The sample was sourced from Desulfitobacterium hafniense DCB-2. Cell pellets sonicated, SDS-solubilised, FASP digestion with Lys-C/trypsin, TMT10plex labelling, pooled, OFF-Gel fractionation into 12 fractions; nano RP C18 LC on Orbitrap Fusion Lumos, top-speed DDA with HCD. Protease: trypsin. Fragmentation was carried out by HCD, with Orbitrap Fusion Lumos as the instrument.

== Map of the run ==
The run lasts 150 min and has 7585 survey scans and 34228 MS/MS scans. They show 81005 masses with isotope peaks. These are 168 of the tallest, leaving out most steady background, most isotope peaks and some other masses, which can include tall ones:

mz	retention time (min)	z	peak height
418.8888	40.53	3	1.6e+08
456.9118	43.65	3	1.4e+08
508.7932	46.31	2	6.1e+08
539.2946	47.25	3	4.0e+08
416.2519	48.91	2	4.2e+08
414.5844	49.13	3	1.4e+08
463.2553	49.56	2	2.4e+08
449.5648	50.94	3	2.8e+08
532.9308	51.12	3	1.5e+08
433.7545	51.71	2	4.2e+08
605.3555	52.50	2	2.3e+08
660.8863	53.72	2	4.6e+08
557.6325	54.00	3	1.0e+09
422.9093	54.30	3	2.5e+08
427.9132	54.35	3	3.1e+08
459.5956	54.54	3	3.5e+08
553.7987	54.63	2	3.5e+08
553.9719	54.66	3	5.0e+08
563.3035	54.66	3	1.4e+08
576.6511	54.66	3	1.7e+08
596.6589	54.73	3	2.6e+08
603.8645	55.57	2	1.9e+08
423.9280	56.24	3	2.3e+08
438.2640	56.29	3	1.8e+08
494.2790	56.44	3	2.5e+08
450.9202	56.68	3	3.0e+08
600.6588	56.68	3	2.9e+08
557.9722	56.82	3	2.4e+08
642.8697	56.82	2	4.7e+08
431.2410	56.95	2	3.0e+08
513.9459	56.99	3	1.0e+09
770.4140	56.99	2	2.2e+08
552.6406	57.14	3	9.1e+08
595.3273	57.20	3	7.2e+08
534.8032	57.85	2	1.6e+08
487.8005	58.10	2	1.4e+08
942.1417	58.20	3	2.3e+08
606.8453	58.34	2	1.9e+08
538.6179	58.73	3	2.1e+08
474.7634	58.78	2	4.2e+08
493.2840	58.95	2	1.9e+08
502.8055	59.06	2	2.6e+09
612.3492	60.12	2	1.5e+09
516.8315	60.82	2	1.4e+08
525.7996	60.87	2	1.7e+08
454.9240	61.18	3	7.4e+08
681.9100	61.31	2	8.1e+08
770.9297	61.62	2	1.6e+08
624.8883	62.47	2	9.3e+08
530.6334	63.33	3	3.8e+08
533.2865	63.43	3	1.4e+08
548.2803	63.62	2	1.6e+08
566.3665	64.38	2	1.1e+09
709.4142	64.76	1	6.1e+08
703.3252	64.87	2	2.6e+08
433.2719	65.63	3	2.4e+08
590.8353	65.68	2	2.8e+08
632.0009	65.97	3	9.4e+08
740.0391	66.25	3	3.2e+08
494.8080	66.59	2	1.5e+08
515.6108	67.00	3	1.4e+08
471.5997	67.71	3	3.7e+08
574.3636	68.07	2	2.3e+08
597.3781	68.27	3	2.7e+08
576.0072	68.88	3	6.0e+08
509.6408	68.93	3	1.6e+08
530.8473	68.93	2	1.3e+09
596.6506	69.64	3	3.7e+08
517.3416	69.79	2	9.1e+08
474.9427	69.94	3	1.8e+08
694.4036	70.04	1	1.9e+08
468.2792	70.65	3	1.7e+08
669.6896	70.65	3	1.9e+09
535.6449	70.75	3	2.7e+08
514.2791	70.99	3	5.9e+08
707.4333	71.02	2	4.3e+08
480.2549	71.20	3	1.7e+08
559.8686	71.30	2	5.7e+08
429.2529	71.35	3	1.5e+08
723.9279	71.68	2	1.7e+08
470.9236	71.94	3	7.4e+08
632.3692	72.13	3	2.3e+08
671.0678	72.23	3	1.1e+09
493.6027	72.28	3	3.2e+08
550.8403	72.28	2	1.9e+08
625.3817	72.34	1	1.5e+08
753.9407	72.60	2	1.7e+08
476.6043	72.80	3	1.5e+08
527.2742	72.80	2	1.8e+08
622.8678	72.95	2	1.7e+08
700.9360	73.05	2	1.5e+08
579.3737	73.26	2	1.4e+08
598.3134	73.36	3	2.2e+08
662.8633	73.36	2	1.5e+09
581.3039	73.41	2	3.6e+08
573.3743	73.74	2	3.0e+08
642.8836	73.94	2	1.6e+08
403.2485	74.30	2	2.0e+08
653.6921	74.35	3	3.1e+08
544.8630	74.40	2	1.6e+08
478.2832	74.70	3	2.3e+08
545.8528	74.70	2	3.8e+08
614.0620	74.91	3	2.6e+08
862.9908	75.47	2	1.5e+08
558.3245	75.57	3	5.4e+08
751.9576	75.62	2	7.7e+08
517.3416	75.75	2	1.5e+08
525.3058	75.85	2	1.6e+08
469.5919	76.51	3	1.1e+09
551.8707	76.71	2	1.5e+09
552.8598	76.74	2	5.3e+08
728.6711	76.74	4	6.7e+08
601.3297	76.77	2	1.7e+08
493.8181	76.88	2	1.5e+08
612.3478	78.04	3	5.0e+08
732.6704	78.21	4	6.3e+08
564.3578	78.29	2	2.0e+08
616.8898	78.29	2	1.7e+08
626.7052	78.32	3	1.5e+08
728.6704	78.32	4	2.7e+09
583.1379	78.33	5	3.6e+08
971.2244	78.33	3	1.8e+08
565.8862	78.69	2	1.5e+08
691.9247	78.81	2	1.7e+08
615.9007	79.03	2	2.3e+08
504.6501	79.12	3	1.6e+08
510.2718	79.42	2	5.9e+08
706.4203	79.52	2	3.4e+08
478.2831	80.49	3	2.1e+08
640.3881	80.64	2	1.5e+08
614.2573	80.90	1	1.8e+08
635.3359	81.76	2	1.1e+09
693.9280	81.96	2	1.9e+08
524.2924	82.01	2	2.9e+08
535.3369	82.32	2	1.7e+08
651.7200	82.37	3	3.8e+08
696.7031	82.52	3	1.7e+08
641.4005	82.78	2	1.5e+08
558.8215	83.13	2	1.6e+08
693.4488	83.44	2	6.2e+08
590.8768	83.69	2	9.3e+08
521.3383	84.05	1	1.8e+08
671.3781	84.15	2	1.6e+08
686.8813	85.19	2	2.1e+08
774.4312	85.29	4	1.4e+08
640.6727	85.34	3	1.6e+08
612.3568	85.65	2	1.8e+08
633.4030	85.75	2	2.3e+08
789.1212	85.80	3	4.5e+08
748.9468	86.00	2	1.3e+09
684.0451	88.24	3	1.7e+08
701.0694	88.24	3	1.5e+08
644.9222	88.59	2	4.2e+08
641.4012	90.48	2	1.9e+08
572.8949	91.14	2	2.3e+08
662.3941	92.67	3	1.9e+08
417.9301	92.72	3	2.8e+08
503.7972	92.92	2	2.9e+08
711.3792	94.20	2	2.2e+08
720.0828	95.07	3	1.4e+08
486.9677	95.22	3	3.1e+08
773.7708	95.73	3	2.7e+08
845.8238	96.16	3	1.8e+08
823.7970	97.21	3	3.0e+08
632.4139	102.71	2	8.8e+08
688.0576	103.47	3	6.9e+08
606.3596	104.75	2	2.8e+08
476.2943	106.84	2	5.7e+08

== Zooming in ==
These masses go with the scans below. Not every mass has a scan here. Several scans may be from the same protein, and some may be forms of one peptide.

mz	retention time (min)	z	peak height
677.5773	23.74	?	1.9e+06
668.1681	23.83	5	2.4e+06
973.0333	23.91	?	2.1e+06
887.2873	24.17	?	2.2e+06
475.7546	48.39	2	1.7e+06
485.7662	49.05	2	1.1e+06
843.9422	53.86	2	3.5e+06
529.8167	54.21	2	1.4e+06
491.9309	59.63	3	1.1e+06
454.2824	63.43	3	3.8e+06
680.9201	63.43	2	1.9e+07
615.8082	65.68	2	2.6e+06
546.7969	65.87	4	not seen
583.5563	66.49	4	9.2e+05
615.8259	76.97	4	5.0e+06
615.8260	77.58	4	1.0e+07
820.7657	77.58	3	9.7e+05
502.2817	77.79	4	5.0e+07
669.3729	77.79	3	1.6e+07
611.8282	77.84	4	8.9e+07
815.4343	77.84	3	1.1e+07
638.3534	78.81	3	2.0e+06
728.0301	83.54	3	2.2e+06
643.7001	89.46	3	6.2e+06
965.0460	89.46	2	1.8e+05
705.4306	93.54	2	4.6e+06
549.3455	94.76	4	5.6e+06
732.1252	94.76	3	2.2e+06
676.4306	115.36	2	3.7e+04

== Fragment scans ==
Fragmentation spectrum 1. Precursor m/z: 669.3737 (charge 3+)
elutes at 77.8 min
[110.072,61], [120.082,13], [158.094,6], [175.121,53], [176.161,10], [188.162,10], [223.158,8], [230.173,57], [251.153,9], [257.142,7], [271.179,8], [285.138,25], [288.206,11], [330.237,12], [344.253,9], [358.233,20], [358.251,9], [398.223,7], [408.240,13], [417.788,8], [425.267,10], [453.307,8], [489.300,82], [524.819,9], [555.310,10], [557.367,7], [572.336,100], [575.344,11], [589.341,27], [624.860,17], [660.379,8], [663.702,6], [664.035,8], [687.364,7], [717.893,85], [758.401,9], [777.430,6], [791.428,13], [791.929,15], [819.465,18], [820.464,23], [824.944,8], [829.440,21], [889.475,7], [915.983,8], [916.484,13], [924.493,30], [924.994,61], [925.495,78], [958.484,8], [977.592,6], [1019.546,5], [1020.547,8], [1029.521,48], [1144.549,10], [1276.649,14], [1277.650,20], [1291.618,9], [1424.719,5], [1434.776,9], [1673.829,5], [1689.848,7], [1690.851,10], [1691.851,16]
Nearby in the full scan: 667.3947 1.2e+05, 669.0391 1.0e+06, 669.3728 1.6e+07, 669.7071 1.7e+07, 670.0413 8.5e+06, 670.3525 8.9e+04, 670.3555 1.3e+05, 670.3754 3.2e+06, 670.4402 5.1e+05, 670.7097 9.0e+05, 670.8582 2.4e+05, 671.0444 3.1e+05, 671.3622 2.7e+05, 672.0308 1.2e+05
Assignment: [TMT6plex]-QK[TMT6plex]FDAEAADFHIR (confidence 0.99)
Labelled peaks: 175.12 is y1+; 288.21 is y2+; 425.27 is y3+; 572.34 is y4+; 687.36 is y5+; 758.40 is y6+; 829.44 is y7+; 958.48 is y8+; 1029.52 is y9+; 1144.55 is y10+; 1291.62 is y11+; 824.94 is y12++; 358.23 is b1+; 358.25 is b2++; 977.59 is b4+; 489.30 is b4++; 524.82 is b5++; 589.34 is b6++; 624.86 is b7++; 660.38 is b8++; 1434.78 is b9+; 717.89 is b9++; 791.43 is b10++; 158.09 is y1-NH3+; 271.18 is y2-NH3+; 408.24 is y3-NH3+; 555.31 is y4-NH3+; 330.24 is a1+; 663.70 is precursor-NH3+++; 223.16 is internal HI-CO; 251.15 is internal HI; 257.14 is internal FH-CO; 285.14 is internal FH; 398.22 is internal FHI; 110.07 is H immonium; 120.08 is F immonium; 230.17 is cleaved tag; 664.04 is precursor-NH3+++ M+1; 791.93 is b10++ M+1

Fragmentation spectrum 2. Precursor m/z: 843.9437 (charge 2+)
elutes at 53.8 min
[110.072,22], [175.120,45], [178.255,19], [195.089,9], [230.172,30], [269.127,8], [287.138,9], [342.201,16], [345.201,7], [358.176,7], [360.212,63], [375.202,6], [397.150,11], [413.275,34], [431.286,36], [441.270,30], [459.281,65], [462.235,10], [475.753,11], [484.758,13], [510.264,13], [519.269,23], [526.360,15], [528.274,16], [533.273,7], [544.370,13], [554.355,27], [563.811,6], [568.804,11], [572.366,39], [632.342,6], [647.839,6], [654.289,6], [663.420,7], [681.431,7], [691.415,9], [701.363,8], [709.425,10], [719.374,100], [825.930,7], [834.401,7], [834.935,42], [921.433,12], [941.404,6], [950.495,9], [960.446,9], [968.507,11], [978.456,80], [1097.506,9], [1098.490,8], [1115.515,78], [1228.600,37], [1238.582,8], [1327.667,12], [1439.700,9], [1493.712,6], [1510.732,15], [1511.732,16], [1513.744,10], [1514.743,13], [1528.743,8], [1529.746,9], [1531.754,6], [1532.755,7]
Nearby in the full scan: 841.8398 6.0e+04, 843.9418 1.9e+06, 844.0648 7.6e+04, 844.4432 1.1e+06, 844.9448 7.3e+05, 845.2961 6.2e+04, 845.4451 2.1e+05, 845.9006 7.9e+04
Assignment: unassigned

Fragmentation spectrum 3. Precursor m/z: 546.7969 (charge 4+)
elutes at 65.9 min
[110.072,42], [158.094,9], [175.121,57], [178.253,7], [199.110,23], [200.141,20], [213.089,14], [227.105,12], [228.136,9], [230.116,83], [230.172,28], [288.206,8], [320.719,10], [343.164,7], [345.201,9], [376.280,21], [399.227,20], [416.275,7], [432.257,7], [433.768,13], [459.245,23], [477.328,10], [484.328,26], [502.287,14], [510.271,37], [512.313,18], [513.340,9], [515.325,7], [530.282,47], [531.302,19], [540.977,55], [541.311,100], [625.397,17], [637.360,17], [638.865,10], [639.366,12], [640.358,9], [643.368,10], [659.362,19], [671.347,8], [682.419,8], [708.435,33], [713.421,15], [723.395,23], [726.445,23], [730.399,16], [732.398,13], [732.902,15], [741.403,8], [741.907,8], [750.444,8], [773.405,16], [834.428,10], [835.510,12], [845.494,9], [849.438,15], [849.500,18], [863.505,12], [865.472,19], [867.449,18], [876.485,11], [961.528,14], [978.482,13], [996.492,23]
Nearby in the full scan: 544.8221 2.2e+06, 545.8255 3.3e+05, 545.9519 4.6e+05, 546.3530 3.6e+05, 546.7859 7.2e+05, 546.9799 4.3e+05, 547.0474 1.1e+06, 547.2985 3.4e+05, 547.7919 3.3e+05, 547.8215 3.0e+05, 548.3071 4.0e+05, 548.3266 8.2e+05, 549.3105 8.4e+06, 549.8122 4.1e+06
Assignment: [TMT6plex]-SVDQALAEQHYAEHK[TMT6plex] (confidence 0.95)
Labelled peaks: 376.28 is y1+; 513.34 is y2+; 713.42 is y4+; 876.49 is y5+; 671.35 is y9++; 416.28 is b2+; 531.30 is b3+; 659.36 is b4+; 730.40 is b5+; 110.07 is H immonium; 230.17 is cleaved tag

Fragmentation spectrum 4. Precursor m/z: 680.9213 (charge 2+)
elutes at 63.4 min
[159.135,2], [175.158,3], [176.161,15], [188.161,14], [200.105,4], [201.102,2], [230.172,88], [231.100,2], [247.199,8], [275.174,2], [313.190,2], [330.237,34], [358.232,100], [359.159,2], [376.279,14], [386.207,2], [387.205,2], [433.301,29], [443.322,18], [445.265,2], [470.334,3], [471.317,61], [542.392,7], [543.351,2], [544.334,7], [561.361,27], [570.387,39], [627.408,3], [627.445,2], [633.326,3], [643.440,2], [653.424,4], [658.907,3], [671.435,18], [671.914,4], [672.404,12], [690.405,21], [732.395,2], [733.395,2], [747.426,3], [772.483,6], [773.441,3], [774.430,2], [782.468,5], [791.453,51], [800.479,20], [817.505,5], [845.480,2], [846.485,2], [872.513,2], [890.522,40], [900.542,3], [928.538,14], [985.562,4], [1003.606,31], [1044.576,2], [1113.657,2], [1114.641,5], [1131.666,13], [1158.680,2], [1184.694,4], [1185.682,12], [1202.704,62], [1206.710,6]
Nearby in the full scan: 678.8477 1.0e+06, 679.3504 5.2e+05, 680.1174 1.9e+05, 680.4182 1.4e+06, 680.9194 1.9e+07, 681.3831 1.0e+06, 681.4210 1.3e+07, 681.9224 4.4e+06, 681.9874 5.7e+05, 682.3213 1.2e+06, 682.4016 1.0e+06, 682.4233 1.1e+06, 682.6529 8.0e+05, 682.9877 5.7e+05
Assignment: [TMT6plex]-QIVTEQGK[TMT6plex] (confidence 0.99)
Labelled peaks: 376.28 is y1+; 433.30 is y2+; 561.36 is y3+; 690.41 is y4+; 791.45 is y5+; 890.52 is y6+; 1003.61 is y7+; 358.23 is b1+; 471.32 is b2+; 570.39 is b3+; 671.44 is b4+; 800.48 is b5+; 928.54 is b6+; 985.56 is b7+; 543.35 is y3-H2O+; 544.33 is y3-NH3+; 773.44 is y5-H2O+; 774.43 is y5-NH3+; 872.51 is y6-H2O+; 653.42 is b4-H2O+; 782.47 is b5-H2O+; 330.24 is a1+; 443.32 is a2+; 542.39 is a3+; 643.44 is a4+; 772.48 is a5+; 900.54 is a6+; 671.91 is precursor-H2O++; 672.40 is precursor-NH3++; 231.10 is internal TE; 359.16 is internal TEQ; 230.17 is cleaved tag

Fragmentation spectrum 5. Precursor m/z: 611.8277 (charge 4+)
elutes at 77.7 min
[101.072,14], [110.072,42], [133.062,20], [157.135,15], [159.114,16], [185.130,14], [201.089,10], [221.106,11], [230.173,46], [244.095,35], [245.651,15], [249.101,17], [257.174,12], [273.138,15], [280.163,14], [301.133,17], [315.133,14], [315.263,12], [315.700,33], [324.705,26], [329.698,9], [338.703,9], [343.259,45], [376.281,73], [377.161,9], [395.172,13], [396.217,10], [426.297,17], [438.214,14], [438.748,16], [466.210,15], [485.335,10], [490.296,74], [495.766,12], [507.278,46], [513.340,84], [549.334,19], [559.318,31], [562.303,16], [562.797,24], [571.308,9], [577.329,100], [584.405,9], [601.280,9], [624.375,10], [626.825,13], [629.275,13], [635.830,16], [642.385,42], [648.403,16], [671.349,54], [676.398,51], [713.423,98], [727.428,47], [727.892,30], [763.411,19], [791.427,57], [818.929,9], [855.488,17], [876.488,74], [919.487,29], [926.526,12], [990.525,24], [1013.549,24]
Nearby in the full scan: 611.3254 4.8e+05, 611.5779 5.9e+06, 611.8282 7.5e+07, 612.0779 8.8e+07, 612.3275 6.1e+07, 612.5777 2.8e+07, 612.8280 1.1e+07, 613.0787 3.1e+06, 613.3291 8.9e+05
Against scan 3, the neutral mass is about 260.12 Da heavier. Shared peaks include that scan's y1+, y2+, y4+, y5+ and y9++. Moved by the same mass: that scan's b2+ to 676.40 (b4+ here), b3+ to 791.43 (b5+ here), b4+ to 919.49 (b6+ here), b5+ to 990.53 (b7+ here).
Assignment: [TMT6plex]-LM[Oxidation]SVDQALAEQHYAEHK[TMT6plex] (confidence 0.99)
Labelled peaks: 376.28 is y1+; 513.34 is y2+; 257.17 is y2++; 642.39 is y3+; 713.42 is y4+; 876.49 is y5+; 438.75 is y5++; 1013.55 is y6+; 507.28 is y6++; 571.31 is y7++; 635.83 is y8++; 671.35 is y9++; 727.89 is y10++; 763.41 is y11++; 343.26 is b1+; 490.30 is b2+; 577.33 is b3+; 676.40 is b4+; 791.43 is b5+; 919.49 is b6+; 990.53 is b7+; 624.38 is y3-H2O+; 562.30 is y7-H2O++; 562.80 is y7-NH3++; 626.83 is y8-H2O++; 818.93 is y12-NH3++; 426.30 is b2-CH4SO+; 559.32 is b3-H2O+; 727.43 is b5-CH4SO+; 855.49 is b6-CH4SO+; 926.53 is b7-CH4SO+; 315.26 is a1+; 549.33 is a3+; 648.40 is a4+; 157.14 is internal AL-CO; 185.13 is internal AL; 201.09 is internal AE; 244.10 is internal DQ; 273.14 is internal HY-CO; 301.13 is internal HY; 315.13 is internal DQA; 377.16 is internal EQH-H2O; 395.17 is internal EQH; 466.21 is internal AEQH; 101.07 is Q immonium; 110.07 is H immonium; 230.17 is cleaved tag

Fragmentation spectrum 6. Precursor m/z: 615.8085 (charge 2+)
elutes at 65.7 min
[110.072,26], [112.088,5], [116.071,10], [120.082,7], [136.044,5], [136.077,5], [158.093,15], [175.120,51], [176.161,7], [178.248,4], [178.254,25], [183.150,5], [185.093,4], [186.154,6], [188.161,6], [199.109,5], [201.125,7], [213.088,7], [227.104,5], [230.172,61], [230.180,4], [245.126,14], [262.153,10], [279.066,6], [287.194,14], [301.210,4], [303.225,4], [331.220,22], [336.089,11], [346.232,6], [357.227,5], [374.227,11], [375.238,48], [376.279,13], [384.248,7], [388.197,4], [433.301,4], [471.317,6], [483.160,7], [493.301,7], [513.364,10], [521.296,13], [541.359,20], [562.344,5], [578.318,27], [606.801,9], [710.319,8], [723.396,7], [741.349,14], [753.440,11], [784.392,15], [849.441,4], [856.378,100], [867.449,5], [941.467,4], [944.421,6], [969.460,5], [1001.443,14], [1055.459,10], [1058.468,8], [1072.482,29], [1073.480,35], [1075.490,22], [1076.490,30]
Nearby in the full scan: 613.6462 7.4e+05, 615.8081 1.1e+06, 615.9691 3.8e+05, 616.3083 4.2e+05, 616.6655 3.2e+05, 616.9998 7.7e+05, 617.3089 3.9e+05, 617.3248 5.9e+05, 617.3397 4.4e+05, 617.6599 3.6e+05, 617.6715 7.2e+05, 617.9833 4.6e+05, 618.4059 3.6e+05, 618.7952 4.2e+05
Assignment: [TMT6plex]-GSFGM[Dioxidation]DISR (confidence 0.90)
Labelled peaks: 175.12 is y1+; 262.15 is y2+; 375.24 is y3+; 710.32 is y6+; 944.42 is y8+; 287.19 is b1+; 374.23 is b2+; 521.30 is b3+; 578.32 is b4+; 741.35 is b5+; 856.38 is b6+; 969.46 is b7+; 158.09 is y1-NH3+; 245.13 is y2-NH3+; 357.23 is y3-H2O+; 346.23 is a2+; 493.30 is a3+; 941.47 is a7+; 606.80 is precursor-H2O++; 201.13 is internal IS; 279.07 is internal M[Dioxidation]D; 336.09 is internal GM[Dioxidation]D; 483.16 is internal FGM[Dioxidation]D; 112.09 is R-NH3 immonium; 120.08 is F immonium; 230.17 is cleaved tag

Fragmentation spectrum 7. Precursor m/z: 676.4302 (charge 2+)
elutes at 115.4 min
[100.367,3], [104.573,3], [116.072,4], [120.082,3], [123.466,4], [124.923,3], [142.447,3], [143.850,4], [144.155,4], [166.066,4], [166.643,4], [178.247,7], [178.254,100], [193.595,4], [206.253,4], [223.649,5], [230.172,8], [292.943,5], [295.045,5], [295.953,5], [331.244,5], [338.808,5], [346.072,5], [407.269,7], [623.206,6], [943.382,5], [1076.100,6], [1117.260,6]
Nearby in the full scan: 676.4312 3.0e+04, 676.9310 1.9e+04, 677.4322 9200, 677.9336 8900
Assignment: no peptide assigned

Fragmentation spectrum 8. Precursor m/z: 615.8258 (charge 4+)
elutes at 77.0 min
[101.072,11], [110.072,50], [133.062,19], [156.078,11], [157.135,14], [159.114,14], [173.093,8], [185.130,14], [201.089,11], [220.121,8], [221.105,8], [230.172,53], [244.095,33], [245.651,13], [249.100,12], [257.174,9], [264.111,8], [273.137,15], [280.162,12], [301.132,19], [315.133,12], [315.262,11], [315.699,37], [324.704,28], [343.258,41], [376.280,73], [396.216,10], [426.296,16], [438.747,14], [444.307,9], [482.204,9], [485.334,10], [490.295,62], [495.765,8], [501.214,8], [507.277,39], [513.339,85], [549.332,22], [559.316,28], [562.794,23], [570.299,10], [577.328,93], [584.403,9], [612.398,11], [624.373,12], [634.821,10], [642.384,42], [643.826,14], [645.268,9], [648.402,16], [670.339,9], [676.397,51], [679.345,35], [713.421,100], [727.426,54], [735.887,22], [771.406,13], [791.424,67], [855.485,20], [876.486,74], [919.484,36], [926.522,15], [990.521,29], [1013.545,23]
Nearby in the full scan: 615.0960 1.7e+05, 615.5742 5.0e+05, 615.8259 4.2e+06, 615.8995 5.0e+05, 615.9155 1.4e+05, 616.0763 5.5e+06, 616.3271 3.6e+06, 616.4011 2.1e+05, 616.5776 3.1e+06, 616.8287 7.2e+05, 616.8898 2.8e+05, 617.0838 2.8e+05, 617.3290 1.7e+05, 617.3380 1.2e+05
Assignment: not identified

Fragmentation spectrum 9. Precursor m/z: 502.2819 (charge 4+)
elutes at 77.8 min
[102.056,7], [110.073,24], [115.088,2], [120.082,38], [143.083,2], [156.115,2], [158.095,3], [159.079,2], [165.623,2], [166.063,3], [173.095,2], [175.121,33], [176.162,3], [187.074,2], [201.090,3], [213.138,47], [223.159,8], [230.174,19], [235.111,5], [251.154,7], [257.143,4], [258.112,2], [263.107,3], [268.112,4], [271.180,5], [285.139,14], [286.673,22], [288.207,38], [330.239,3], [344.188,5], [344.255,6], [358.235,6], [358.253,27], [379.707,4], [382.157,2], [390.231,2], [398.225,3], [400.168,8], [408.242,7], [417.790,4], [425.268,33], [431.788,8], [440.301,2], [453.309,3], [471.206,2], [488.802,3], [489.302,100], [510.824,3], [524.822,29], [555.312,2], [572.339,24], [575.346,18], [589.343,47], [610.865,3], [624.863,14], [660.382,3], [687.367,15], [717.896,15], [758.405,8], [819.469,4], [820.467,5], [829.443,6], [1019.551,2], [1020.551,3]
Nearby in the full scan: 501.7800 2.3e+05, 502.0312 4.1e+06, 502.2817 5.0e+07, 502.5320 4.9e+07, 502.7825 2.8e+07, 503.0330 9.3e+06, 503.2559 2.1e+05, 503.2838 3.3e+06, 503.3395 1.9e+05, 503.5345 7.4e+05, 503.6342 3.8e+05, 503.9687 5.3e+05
The same neutral mass as scan 1, at another charge and at about the same time. The peaks in common include scan 1's b9++, y1+, y2+, y3+, y4+, y5+, y6+ and y7+.
Assignment: [TMT6plex]-QK[TMT6plex]FDAEAADFHIR (confidence 0.99)
Labelled peaks: 175.12 is y1+; 288.21 is y2+; 425.27 is y3+; 213.14 is y3++; 572.34 is y4+; 286.67 is y4++; 687.37 is y5+; 344.19 is y5++; 758.41 is y6+; 379.71 is y6++; 829.44 is y7+; 358.24 is b1+; 358.25 is b2++; 431.79 is b3++; 489.30 is b4++; 524.82 is b5++; 589.34 is b6++; 624.86 is b7++; 660.38 is b8++; 717.90 is b9++; 158.10 is y1-NH3+; 271.18 is y2-NH3+; 408.24 is y3-NH3+; 555.31 is y4-NH3+; 330.24 is a1+; 115.09 is internal AA-CO; 143.08 is internal AA; 159.08 is internal DA-CO; 173.10 is internal AE-CO; 187.07 is internal DA; 201.09 is internal AE; 223.16 is internal HI-CO; 235.11 is internal FD-CO; 251.15 is internal HI; 257.14 is internal FH-CO; 258.11 is internal AAD; 263.11 is internal FD; 285.14 is internal FH; 398.23 is internal FHI; 400.17 is internal DFH; 471.21 is internal ADFH; 102.06 is E immonium; 110.07 is H immonium; 120.08 is F immonium; 230.17 is cleaved tag

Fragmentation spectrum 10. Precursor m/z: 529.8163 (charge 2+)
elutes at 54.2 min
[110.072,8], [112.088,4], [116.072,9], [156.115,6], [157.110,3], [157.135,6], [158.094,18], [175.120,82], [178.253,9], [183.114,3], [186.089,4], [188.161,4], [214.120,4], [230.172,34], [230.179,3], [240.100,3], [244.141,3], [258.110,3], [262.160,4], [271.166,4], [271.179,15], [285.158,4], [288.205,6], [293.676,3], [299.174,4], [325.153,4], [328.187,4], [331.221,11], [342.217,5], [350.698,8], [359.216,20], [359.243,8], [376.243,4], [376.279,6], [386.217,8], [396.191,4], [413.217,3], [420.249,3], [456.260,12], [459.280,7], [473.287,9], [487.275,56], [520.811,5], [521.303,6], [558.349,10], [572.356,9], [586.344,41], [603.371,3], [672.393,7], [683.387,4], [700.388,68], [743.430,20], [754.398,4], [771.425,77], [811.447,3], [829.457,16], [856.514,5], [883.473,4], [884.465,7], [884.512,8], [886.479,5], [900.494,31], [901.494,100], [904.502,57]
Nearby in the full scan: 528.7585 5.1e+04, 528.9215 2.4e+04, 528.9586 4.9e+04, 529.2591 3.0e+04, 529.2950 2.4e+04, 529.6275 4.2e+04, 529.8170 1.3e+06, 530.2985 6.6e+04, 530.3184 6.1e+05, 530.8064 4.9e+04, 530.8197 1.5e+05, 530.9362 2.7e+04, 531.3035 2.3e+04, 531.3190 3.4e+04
Assignment: [TMT6plex]-EQVNAIR (confidence 0.99)
Labelled peaks: 175.12 is y1+; 288.21 is y2+; 359.24 is y3+; 473.29 is y4+; 572.36 is y5+; 359.22 is b1+; 487.28 is b2+; 586.34 is b3+; 700.39 is b4+; 771.43 is b5+; 884.51 is b6+; 157.11 is y1-H2O+; 158.09 is y1-NH3+; 271.18 is y2-NH3+; 342.22 is y3-NH3+; 456.26 is y4-NH3+; 683.39 is y6-NH3+; 754.40 is b5-NH3+; 331.22 is a1+; 459.28 is a2+; 558.35 is a3+; 672.39 is a4+; 743.43 is a5+; 856.51 is a6+; 520.81 is precursor-H2O++; 521.30 is precursor-NH3++; 186.09 is internal NA; 214.12 is internal VN; 285.16 is internal VNA; 299.17 is internal NAI; 413.22 is internal QVNA; 112.09 is R-NH3 immonium; 230.17 is cleaved tag

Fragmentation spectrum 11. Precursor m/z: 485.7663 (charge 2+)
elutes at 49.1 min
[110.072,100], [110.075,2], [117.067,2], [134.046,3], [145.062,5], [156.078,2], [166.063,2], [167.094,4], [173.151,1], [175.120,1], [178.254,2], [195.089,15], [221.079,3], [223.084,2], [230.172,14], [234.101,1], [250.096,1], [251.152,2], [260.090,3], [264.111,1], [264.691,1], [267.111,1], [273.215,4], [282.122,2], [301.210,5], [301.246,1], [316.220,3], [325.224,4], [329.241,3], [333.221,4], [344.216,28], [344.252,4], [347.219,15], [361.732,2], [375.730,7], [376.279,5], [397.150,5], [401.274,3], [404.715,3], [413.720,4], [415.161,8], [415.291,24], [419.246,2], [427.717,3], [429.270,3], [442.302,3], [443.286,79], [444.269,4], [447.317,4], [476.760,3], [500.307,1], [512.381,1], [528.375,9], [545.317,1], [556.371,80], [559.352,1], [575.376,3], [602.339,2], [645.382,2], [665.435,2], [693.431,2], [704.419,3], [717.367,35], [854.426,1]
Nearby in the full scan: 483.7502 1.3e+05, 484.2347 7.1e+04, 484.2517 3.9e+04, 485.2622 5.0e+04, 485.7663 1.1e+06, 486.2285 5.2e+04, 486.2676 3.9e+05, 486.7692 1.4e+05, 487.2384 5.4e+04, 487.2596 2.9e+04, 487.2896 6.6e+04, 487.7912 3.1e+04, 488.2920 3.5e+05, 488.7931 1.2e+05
Assignment: [TMT6plex]-NVIHGSD (confidence 0.95)
Labelled peaks: 134.05 is y1+; 221.08 is y2+; 415.16 is y4+; 344.22 is b1+; 443.29 is b2+; 556.37 is b3+; 693.43 is b4+; 347.22 is b4++; 375.73 is b5++; 419.25 is b6++; 260.09 is y3-H2O+; 397.15 is y4-H2O+; 316.22 is a1+; 415.29 is a2+; 528.38 is a3+; 665.44 is a4+; 476.76 is precursor-H2O++; 117.07 is internal GS-CO; 145.06 is internal GS; 167.09 is internal HG-CO; 195.09 is internal HG; 251.15 is internal IH; 264.11 is internal HGS-H2O; 282.12 is internal HGS; 110.07 is H immonium; 230.17 is cleaved tag

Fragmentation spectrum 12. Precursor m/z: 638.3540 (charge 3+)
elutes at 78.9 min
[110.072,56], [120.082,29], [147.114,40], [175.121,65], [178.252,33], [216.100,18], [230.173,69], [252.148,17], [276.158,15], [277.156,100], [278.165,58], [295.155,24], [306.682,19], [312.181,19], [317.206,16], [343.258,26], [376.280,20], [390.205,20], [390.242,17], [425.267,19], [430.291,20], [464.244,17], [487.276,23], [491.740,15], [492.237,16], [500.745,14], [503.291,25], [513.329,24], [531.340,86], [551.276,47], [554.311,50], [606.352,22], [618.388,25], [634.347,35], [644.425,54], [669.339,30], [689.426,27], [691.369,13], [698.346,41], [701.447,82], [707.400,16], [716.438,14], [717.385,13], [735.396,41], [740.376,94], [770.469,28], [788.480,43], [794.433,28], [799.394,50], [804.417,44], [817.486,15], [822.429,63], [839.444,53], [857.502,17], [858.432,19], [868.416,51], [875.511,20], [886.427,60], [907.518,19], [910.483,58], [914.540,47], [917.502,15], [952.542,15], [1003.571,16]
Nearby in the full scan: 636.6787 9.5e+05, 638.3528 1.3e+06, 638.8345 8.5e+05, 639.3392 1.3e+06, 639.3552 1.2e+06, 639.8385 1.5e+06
Assignment: [TMT6plex]-ISTIGSSQAVADELHR (confidence 0.99)
Labelled peaks: 175.12 is y1+; 312.18 is y2+; 425.27 is y3+; 554.31 is y4+; 669.34 is y5+; 740.38 is y6+; 839.44 is y7+; 910.48 is y8+; 343.26 is b1+; 430.29 is b2+; 531.34 is b3+; 644.43 is b4+; 701.45 is b5+; 788.48 is b6+; 875.51 is b7+; 1003.57 is b8+; 295.16 is y2-NH3+; 513.33 is b3-H2O+; 770.47 is b6-H2O+; 857.50 is b7-H2O+; 216.10 is internal SQ; 110.07 is H immonium; 230.17 is cleaved tag

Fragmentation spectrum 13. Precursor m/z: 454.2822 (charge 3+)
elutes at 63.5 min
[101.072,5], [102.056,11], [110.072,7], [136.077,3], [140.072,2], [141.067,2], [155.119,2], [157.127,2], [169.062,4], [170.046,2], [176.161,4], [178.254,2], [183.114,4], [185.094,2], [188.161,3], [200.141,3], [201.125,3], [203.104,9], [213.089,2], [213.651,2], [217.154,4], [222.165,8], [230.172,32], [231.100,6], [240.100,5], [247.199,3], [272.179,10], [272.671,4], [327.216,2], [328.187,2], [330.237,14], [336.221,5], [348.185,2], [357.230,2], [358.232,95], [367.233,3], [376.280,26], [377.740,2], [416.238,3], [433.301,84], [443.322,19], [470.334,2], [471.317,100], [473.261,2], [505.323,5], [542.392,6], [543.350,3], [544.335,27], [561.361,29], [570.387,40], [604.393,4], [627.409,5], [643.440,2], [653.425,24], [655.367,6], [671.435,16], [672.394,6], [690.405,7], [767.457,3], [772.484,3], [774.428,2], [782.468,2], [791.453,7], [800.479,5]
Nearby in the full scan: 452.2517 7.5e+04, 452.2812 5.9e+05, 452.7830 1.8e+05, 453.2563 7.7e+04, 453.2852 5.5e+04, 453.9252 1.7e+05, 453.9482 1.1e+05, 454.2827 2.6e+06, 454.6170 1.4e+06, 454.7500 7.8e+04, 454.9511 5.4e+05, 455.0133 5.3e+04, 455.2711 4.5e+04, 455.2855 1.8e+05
Same neutral mass as scan 4, at another charge and at about the same time. The peaks in common include scan 4's b3+, b4+, b5+, y1+, y2+, y3+, y4+ and y5+.
Assignment: [TMT6plex]-QIVTEQGK[TMT6plex] (confidence 0.99)
Labelled peaks: 376.28 is y1+; 433.30 is y2+; 217.15 is y2++; 561.36 is y3+; 690.41 is y4+; 791.45 is y5+; 358.23 is b1+; 471.32 is b2+; 570.39 is b3+; 671.44 is b4+; 800.48 is b5+; 543.35 is y3-H2O+; 544.34 is y3-NH3+; 272.67 is y3-NH3++; 672.39 is y4-H2O+; 774.43 is y5-NH3+; 653.43 is b4-H2O+; 782.47 is b5-H2O+; 330.24 is a1+; 443.32 is a2+; 542.39 is a3+; 643.44 is a4+; 772.48 is a5+; 183.11 is internal VT-H2O; 201.13 is internal VT; 203.10 is internal TE-CO; 213.09 is internal TE-H2O; 231.10 is internal TE; 101.07 is Q immonium; 102.06 is E immonium; 230.17 is cleaved tag

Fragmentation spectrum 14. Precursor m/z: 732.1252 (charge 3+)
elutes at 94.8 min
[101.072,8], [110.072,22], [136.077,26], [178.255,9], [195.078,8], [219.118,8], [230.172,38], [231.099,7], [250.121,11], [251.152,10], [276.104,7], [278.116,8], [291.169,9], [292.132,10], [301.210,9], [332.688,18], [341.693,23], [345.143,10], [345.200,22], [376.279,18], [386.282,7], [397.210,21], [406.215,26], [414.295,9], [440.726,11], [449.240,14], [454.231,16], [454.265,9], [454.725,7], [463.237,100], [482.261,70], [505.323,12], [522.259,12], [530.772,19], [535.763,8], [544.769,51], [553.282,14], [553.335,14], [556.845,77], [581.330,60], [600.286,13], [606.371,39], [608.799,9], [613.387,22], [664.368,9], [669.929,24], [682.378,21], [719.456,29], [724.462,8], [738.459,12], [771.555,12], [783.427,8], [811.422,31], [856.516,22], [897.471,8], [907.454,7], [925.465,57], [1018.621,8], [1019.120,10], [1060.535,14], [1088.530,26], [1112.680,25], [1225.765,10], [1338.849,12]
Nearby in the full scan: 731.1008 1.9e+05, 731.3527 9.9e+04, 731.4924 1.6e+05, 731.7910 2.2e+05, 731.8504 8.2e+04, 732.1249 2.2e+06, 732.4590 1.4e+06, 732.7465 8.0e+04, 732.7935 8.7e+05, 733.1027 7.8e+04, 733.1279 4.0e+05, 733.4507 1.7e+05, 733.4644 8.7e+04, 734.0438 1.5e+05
Assignment: [TMT6plex]-AIK[TMT6plex]PEDILHLTEK[TMT6plex] (confidence 0.99)
Labelled peaks: 376.28 is y1+; 505.32 is y2+; 606.37 is y3+; 719.46 is y4+; 856.52 is y5+; 301.21 is b1+; 414.30 is b2+; 771.56 is b3+; 386.28 is b3++; 1112.68 is b6+; 556.85 is b6++; 1225.77 is b7+; 613.39 is b7++; 1338.85 is b8+; 669.93 is b8++; 738.46 is b9++; 110.07 is H immonium; 230.17 is cleaved tag

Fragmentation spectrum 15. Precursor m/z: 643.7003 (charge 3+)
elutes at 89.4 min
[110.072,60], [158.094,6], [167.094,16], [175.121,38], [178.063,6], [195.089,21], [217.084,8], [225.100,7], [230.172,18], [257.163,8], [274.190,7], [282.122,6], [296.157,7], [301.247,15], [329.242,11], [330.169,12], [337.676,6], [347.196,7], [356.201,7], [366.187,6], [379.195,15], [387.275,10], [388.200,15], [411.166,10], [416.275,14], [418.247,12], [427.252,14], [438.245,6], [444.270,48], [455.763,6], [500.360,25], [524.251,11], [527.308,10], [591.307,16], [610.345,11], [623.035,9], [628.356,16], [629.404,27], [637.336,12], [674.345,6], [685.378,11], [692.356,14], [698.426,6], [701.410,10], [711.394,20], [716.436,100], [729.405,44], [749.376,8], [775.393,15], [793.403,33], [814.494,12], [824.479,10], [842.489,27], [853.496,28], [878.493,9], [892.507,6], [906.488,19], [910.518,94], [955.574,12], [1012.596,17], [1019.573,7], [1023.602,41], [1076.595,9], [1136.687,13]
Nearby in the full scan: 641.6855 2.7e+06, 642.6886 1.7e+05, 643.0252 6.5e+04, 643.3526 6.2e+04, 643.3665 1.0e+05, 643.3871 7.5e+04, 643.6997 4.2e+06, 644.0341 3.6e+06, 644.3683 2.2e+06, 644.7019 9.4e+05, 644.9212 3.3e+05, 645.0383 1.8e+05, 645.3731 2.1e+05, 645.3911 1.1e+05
Assignment: [TMT6plex]-VDM[Oxidation]TTLLGHSEILVR (confidence 0.99)
Labelled peaks: 175.12 is y1+; 274.19 is y2+; 387.28 is y3+; 500.36 is y4+; 629.40 is y5+; 716.44 is y6+; 853.50 is y7+; 427.25 is y7++; 910.52 is y8+; 455.76 is y8++; 1023.60 is y9+; 1136.69 is y10+; 329.24 is b1+; 444.27 is b2+; 591.31 is b3+; 692.36 is b4+; 793.40 is b5+; 906.49 is b6+; 1019.57 is b7+; 1076.60 is b8+; 158.09 is y1-NH3+; 257.16 is y2-NH3+; 698.43 is y6-H2O+; 418.25 is y7-H2O++; 892.51 is y8-H2O+; 527.31 is b3-CH4SO+; 628.36 is b4-CH4SO+; 674.35 is b4-H2O+; 729.41 is b5-CH4SO+; 775.39 is b5-H2O+; 842.49 is b6-CH4SO+; 955.57 is b7-CH4SO+; 1012.60 is b8-CH4SO+; 301.25 is a1+; 416.28 is a2+; 878.49 is a6+; 167.09 is internal GH-CO; 195.09 is internal GH; 217.08 is internal SE; 225.10 is internal HS; 282.12 is internal GHS; 330.17 is internal SEI; 411.17 is internal GHSE; 110.07 is H immonium; 230.17 is cleaved tag

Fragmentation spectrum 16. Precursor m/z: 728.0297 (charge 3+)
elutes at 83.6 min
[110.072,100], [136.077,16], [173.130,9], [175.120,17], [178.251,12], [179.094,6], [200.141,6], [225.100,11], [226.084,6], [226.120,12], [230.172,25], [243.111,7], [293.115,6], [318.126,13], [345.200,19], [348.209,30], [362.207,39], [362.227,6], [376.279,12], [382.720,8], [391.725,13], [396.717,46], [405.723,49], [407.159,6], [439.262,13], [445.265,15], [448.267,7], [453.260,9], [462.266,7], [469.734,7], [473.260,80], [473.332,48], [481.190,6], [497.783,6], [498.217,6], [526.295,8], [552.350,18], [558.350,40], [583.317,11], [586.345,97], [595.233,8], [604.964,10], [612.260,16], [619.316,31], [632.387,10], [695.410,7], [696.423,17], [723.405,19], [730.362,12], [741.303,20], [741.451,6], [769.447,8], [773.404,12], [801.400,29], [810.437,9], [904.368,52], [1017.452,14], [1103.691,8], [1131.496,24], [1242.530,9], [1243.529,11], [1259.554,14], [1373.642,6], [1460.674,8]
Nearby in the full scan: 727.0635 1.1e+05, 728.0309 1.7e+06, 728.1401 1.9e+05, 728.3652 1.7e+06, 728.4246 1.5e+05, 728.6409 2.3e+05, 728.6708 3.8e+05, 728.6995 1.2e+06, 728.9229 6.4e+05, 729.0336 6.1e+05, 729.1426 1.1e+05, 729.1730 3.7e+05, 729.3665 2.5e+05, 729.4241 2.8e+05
Assignment: [TMT6plex]-DQIHSLQNIYENYC[Carbamidomethyl]R (confidence 0.99)
Labelled peaks: 175.12 is y1+; 498.22 is y3+; 612.26 is y4+; 741.30 is y5+; 904.37 is y6+; 1017.45 is y7+; 1131.50 is y8+; 1259.55 is y9+; 345.20 is b1+; 473.26 is b2+; 586.35 is b3+; 723.41 is b4+; 362.21 is b4++; 810.44 is b5+; 405.72 is b5++; 462.27 is b6++; 526.30 is b7++; 583.32 is b8++; 318.13 is y2-NH3+; 481.19 is y3-NH3+; 595.23 is y4-NH3+; 1242.53 is y9-NH3+; 396.72 is b5-H2O++; 453.26 is b6-H2O++; 445.27 is a2+; 558.35 is a3+; 695.41 is a4+; 225.10 is internal HS; 243.11 is internal QN; 293.12 is internal YE; 407.16 is internal YEN; 110.07 is H immonium; 136.08 is Y immonium; 230.17 is cleaved tag; 1243.53 is y9-NH3+ M+1

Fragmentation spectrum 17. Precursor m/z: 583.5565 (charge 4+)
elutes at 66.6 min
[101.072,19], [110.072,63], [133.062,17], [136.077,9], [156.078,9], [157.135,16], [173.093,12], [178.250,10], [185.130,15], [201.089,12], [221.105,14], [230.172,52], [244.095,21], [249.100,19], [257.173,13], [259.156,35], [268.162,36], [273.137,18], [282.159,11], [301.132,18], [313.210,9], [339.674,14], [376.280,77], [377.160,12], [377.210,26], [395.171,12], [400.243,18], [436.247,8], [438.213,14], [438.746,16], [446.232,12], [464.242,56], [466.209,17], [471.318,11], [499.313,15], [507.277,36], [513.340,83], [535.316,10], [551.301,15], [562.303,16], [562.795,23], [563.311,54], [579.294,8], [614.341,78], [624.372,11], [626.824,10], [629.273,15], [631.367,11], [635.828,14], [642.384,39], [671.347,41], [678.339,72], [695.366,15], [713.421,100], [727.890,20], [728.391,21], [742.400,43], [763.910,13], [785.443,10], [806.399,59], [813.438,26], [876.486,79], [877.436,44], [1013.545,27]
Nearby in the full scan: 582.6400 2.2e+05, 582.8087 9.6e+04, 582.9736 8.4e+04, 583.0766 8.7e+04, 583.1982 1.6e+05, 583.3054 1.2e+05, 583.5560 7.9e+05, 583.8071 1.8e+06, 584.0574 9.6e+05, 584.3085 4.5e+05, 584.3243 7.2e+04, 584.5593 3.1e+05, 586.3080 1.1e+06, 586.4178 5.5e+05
Compared with scan 5, this peptide measures about 113.08 Da lighter. Shared peaks include scan 5's y4+, y5+, y5++, y6+, y6++, y8++, y9++ and y10++. Moved by the same mass: that scan's b2+ to 377.21 (b1+ here), b3+ to 464.24 (b2+ here), b4+ to 563.31 (b3+ here), b5+ to 678.34 (b4+ here), b6+ to 806.40 (b5+ here).
Assignment: [TMT6plex]-M[Oxidation]SVDQALAEQHYAEHK[TMT6plex] (confidence 0.99)
Labelled peaks: 376.28 is y1+; 513.34 is y2+; 257.17 is y2++; 642.38 is y3+; 713.42 is y4+; 876.49 is y5+; 438.75 is y5++; 1013.55 is y6+; 507.28 is y6++; 635.83 is y8++; 671.35 is y9++; 727.89 is y10++; 377.21 is b1+; 464.24 is b2+; 563.31 is b3+; 678.34 is b4+; 806.40 is b5+; 877.44 is b6+; 624.37 is y3-H2O+; 562.30 is y7-H2O++; 562.80 is y7-NH3++; 626.82 is y8-H2O++; 400.24 is b2-CH4SO+; 446.23 is b2-H2O+; 499.31 is b3-CH4SO+; 614.34 is b4-CH4SO+; 742.40 is b5-CH4SO+; 813.44 is b6-CH4SO+; 436.25 is a2+; 535.32 is a3+; 579.29 is precursor-NH3++++; 157.14 is internal AL-CO; 173.09 is internal AE-CO; 185.13 is internal AL; 201.09 is internal AE; 244.10 is internal DQ; 273.14 is internal HY-CO; 301.13 is internal HY; 377.16 is internal EQH-H2O; 395.17 is internal EQH; 466.21 is internal AEQH; 101.07 is Q immonium; 110.07 is H immonium; 136.08 is Y immonium; 230.17 is cleaved tag; 728.39 is y10++ M+1

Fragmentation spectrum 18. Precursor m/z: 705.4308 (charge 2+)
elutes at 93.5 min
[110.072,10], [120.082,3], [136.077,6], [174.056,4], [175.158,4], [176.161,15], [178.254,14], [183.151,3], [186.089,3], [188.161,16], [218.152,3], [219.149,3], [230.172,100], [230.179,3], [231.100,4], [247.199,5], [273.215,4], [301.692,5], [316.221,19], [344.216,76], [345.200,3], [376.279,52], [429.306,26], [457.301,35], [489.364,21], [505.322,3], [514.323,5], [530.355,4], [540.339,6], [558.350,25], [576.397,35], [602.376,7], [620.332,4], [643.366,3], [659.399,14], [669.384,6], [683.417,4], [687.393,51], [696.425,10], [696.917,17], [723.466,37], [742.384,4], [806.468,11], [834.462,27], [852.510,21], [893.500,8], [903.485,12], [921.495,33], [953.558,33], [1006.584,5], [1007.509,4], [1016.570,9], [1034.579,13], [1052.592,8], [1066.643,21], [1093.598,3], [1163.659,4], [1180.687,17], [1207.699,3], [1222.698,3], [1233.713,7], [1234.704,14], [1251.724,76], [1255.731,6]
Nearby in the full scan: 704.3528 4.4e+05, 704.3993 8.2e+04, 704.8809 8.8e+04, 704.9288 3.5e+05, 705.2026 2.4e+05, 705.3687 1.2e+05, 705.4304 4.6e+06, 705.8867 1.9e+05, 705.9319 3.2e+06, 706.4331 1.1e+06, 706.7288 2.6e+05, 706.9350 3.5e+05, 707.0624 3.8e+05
Assignment: [TMT6plex]-NLTEFSLK[TMT6plex] (confidence 0.99)
Labelled peaks: 376.28 is y1+; 489.36 is y2+; 576.40 is y3+; 723.47 is y4+; 852.51 is y5+; 953.56 is y6+; 1066.64 is y7+; 344.22 is b1+; 457.30 is b2+; 558.35 is b3+; 687.39 is b4+; 834.46 is b5+; 921.50 is b6+; 1034.58 is b7+; 540.34 is b3-H2O+; 669.38 is b4-H2O+; 903.49 is b6-H2O+; 1016.57 is b7-H2O+; 316.22 is a1+; 429.31 is a2+; 530.36 is a3+; 659.40 is a4+; 806.47 is a5+; 893.50 is a6+; 1006.58 is a7+; 696.43 is precursor-H2O++; 696.92 is precursor-NH3++; 231.10 is internal TE; 120.08 is F immonium; 230.17 is cleaved tag

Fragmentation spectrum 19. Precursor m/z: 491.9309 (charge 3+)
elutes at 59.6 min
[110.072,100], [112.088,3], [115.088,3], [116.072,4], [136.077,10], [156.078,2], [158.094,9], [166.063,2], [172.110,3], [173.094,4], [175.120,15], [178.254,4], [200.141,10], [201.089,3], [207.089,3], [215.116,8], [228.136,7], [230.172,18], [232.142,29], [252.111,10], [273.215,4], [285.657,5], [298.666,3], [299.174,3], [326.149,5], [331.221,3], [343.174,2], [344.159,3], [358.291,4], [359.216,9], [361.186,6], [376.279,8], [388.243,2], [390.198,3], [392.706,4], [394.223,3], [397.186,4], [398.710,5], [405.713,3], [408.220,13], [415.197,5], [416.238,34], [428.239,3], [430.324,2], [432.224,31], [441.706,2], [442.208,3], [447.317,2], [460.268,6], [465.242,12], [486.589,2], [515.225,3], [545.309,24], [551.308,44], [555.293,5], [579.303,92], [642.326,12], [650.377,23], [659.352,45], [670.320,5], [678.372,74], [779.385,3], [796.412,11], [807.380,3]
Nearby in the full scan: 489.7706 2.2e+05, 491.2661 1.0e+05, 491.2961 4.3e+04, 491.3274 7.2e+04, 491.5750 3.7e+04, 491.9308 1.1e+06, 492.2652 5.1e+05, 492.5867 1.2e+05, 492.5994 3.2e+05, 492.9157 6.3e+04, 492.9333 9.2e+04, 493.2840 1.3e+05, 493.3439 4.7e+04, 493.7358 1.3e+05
Assignment: [TMT6plex]-EGYVHNIAEGR (confidence 0.99)
Labelled peaks: 175.12 is y1+; 232.14 is y2+; 361.19 is y3+; 432.22 is y4+; 545.31 is y5+; 659.35 is y6+; 796.41 is y7+; 398.71 is y7++; 359.22 is b1+; 416.24 is b2+; 579.30 is b3+; 678.37 is b4+; 408.22 is b5++; 465.24 is b6++; 158.09 is y1-NH3+; 215.12 is y2-NH3+; 343.17 is y3-H2O+; 344.16 is y3-NH3+; 415.20 is y4-NH3+; 642.33 is y6-NH3+; 779.39 is y7-NH3+; 390.20 is y7-NH3++; 331.22 is a1+; 388.24 is a2+; 551.31 is a3+; 650.38 is a4+; 173.09 is internal AE-CO; 200.14 is internal NI-CO; 201.09 is internal AE; 228.14 is internal NI; 252.11 is internal HN; 299.17 is internal NIA; 110.07 is H immonium; 112.09 is R-NH3 immonium; 136.08 is Y immonium; 230.17 is cleaved tag

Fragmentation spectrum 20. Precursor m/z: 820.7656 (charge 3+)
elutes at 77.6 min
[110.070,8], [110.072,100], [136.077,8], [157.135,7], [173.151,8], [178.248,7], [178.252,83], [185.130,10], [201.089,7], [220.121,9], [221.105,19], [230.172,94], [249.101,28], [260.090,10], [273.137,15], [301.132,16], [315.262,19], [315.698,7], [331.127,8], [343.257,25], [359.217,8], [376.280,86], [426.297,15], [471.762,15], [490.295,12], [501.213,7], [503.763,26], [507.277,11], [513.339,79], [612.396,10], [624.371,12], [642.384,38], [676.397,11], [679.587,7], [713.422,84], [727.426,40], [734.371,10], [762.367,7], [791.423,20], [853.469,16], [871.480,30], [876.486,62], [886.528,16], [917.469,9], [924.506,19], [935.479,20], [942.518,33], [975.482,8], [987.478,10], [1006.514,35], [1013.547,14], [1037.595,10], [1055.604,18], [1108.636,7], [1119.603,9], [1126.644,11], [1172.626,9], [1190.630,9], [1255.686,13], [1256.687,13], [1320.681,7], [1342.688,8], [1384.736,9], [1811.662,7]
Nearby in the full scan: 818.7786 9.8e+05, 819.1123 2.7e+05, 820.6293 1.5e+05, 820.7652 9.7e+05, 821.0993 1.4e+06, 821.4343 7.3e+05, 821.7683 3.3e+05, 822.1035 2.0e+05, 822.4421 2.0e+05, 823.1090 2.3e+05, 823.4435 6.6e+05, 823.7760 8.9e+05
Compared with scan 5, this peptide measures about 15.99 Da heavier. The peaks in common include scan 5's b1+, y1+, y2+, y3+, y4+, y5+, y6+ and y6++. Shifted by that mass: scan 5's b6+ to 935.48, b7+ to 1006.51.
Assignment: [TMT6plex]-LM[Dioxidation]SVDQALAEQHYAEHK[TMT6plex] (confidence 0.85)
Labelled peaks: 376.28 is y1+; 513.34 is y2+; 642.38 is y3+; 713.42 is y4+; 876.49 is y5+; 1013.55 is y6+; 507.28 is y6++; 343.26 is b1+; 935.48 is b6+; 1006.51 is b7+; 1119.60 is b8+; 1190.63 is b9+; 624.37 is y3-H2O+; 917.47 is b6-H2O+; 1172.63 is b9-H2O+; 315.26 is a1+; 157.14 is internal AL-CO; 185.13 is internal AL; 201.09 is internal AE; 273.14 is internal HY-CO; 301.13 is internal HY; 501.21 is internal HYAE; 110.07 is H immonium; 136.08 is Y immonium; 230.17 is cleaved tag

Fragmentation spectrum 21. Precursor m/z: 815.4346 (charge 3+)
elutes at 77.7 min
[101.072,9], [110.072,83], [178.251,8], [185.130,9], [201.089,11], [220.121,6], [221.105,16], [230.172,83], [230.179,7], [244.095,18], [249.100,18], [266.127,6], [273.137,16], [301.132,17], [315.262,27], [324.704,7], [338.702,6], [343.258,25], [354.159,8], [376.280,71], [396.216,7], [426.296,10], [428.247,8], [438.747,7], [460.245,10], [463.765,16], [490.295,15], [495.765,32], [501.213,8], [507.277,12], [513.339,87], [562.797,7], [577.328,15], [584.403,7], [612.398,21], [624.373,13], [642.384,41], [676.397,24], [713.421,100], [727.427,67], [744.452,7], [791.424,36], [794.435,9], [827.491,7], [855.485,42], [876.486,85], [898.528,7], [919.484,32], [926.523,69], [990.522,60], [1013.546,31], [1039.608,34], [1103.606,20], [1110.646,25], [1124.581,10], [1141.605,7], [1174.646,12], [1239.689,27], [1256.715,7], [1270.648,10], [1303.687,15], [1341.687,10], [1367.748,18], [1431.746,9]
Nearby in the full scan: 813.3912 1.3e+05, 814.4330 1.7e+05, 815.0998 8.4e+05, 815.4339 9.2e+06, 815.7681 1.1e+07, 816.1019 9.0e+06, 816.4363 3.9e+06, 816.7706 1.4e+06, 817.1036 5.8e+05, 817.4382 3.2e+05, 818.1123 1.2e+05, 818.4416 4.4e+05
The same neutral mass as scan 5, at another charge and at about the same time. Recurring here: scan 5's y1+, y2+, y3+, y4+, y5+, y5++, y6+ and y6++.
Assignment: [TMT6plex]-LM[Oxidation]SVDQALAEQHYAEHK[TMT6plex] (confidence 0.99)
Labelled peaks: 376.28 is y1+; 513.34 is y2+; 642.38 is y3+; 713.42 is y4+; 876.49 is y5+; 438.75 is y5++; 1013.55 is y6+; 507.28 is y6++; 1141.61 is y7+; 1270.65 is y8+; 1341.69 is y9+; 343.26 is b1+; 490.30 is b2+; 577.33 is b3+; 676.40 is b4+; 791.42 is b5+; 919.48 is b6+; 990.52 is b7+; 1103.61 is b8+; 1174.65 is b9+; 1303.69 is b10+; 1431.75 is b11+; 624.37 is y3-H2O+; 1124.58 is y7-NH3+; 562.80 is y7-NH3++; 426.30 is b2-CH4SO+; 612.40 is b4-CH4SO+; 727.43 is b5-CH4SO+; 855.49 is b6-CH4SO+; 926.52 is b7-CH4SO+; 1039.61 is b8-CH4SO+; 1110.65 is b9-CH4SO+; 1239.69 is b10-CH4SO+; 1367.75 is b11-CH4SO+; 315.26 is a1+; 185.13 is internal AL; 201.09 is internal AE; 244.10 is internal DQ; 266.13 is internal QH; 273.14 is internal HY-CO; 301.13 is internal HY; 501.21 is internal HYAE; 101.07 is Q immonium; 110.07 is H immonium; 230.17 is cleaved tag

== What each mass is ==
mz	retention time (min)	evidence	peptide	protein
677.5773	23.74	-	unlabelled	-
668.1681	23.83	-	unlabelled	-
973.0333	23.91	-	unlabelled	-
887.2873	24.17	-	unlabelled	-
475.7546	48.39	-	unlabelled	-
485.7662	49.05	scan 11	[TMT6plex]-NVIHGSD	ndk
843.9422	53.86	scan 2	unlabelled	-
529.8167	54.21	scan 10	[TMT6plex]-EQVNAIR	Flagellar motor switch protein FliM (B8FTQ9)
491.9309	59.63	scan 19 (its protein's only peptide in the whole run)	[TMT6plex]-EGYVHNIAEGR	Citrate (Pro-3S)-lyase (B8FY77) (rests on one peptide)
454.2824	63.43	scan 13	[TMT6plex]-QIVTEQGK[TMT6plex]	YlqD protein (B8FW12)
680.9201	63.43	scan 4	[TMT6plex]-QIVTEQGK[TMT6plex]	YlqD protein (B8FW12)
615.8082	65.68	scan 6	[TMT6plex]-GSFGM[Dioxidation]DISR	ndk
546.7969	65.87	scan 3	[TMT6plex]-SVDQALAEQHYAEHK[TMT6plex]	ndk
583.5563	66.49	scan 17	[TMT6plex]-M[Oxidation]SVDQALAEQHYAEHK[TMT6plex]	ndk
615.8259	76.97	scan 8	unlabelled	-
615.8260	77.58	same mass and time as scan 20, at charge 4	[TMT6plex]-LM[Dioxidation]SVDQALAEQHYAEHK[TMT6plex]	ndk
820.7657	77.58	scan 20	[TMT6plex]-LM[Dioxidation]SVDQALAEQHYAEHK[TMT6plex]	ndk
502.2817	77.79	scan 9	[TMT6plex]-QK[TMT6plex]FDAEAADFHIR	YlqD protein (B8FW12)
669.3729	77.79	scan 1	[TMT6plex]-QK[TMT6plex]FDAEAADFHIR	YlqD protein (B8FW12)
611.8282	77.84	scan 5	[TMT6plex]-LM[Oxidation]SVDQALAEQHYAEHK[TMT6plex]	ndk
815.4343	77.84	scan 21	[TMT6plex]-LM[Oxidation]SVDQALAEQHYAEHK[TMT6plex]	ndk
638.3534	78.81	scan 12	[TMT6plex]-ISTIGSSQAVADELHR	Methyl-accepting chemotaxis sensory transducer (B8FZV8)
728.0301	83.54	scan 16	[TMT6plex]-DQIHSLQNIYENYC[Carbamidomethyl]R	Flagellar motor switch protein FliM (B8FTQ9)
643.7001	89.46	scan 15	[TMT6plex]-VDM[Oxidation]TTLLGHSEILVR	Flagellar motor switch protein FliM (B8FTQ9)
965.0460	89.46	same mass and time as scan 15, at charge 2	[TMT6plex]-VDM[Oxidation]TTLLGHSEILVR	Flagellar motor switch protein FliM (B8FTQ9)
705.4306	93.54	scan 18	[TMT6plex]-NLTEFSLK[TMT6plex]	YlqD protein (B8FW12)
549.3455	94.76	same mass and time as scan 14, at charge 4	[TMT6plex]-AIK[TMT6plex]PEDILHLTEK[TMT6plex]	Methyl-accepting chemotaxis sensory transducer (B8FZV8)
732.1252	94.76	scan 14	[TMT6plex]-AIK[TMT6plex]PEDILHLTEK[TMT6plex]	Methyl-accepting chemotaxis sensory transducer (B8FZV8)
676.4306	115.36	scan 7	unlabelled	-

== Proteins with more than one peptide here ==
- Scans 1, 4, 9, 13 and 18: 3 peptides of YlqD protein (Dhaf_0734, B8FW12). These scans cover residues 14-21, 49-56 and 68-80 of its 137 residues.
- Scans 3, 5, 6, 11, 17, 20 and 21: 5 peptides of Nucleoside diphosphate kinase (ndk, B8FZD1). These scans cover residues 37-53 and 103-118 of its 149 residues.
- Scans 10, 15 and 16: 3 peptides of Flagellar motor switch protein FliM (Dhaf_4143, B8FTQ9). These scans cover residues 50-64, 245-251 and 259-273 of its 331 residues.
- Scans 12 and 14: 2 peptides of Methyl-accepting chemotaxis sensory transducer (Dhaf_1122, B8FZV8). These scans cover residues 8-23 and 180-192 of its 396 residues.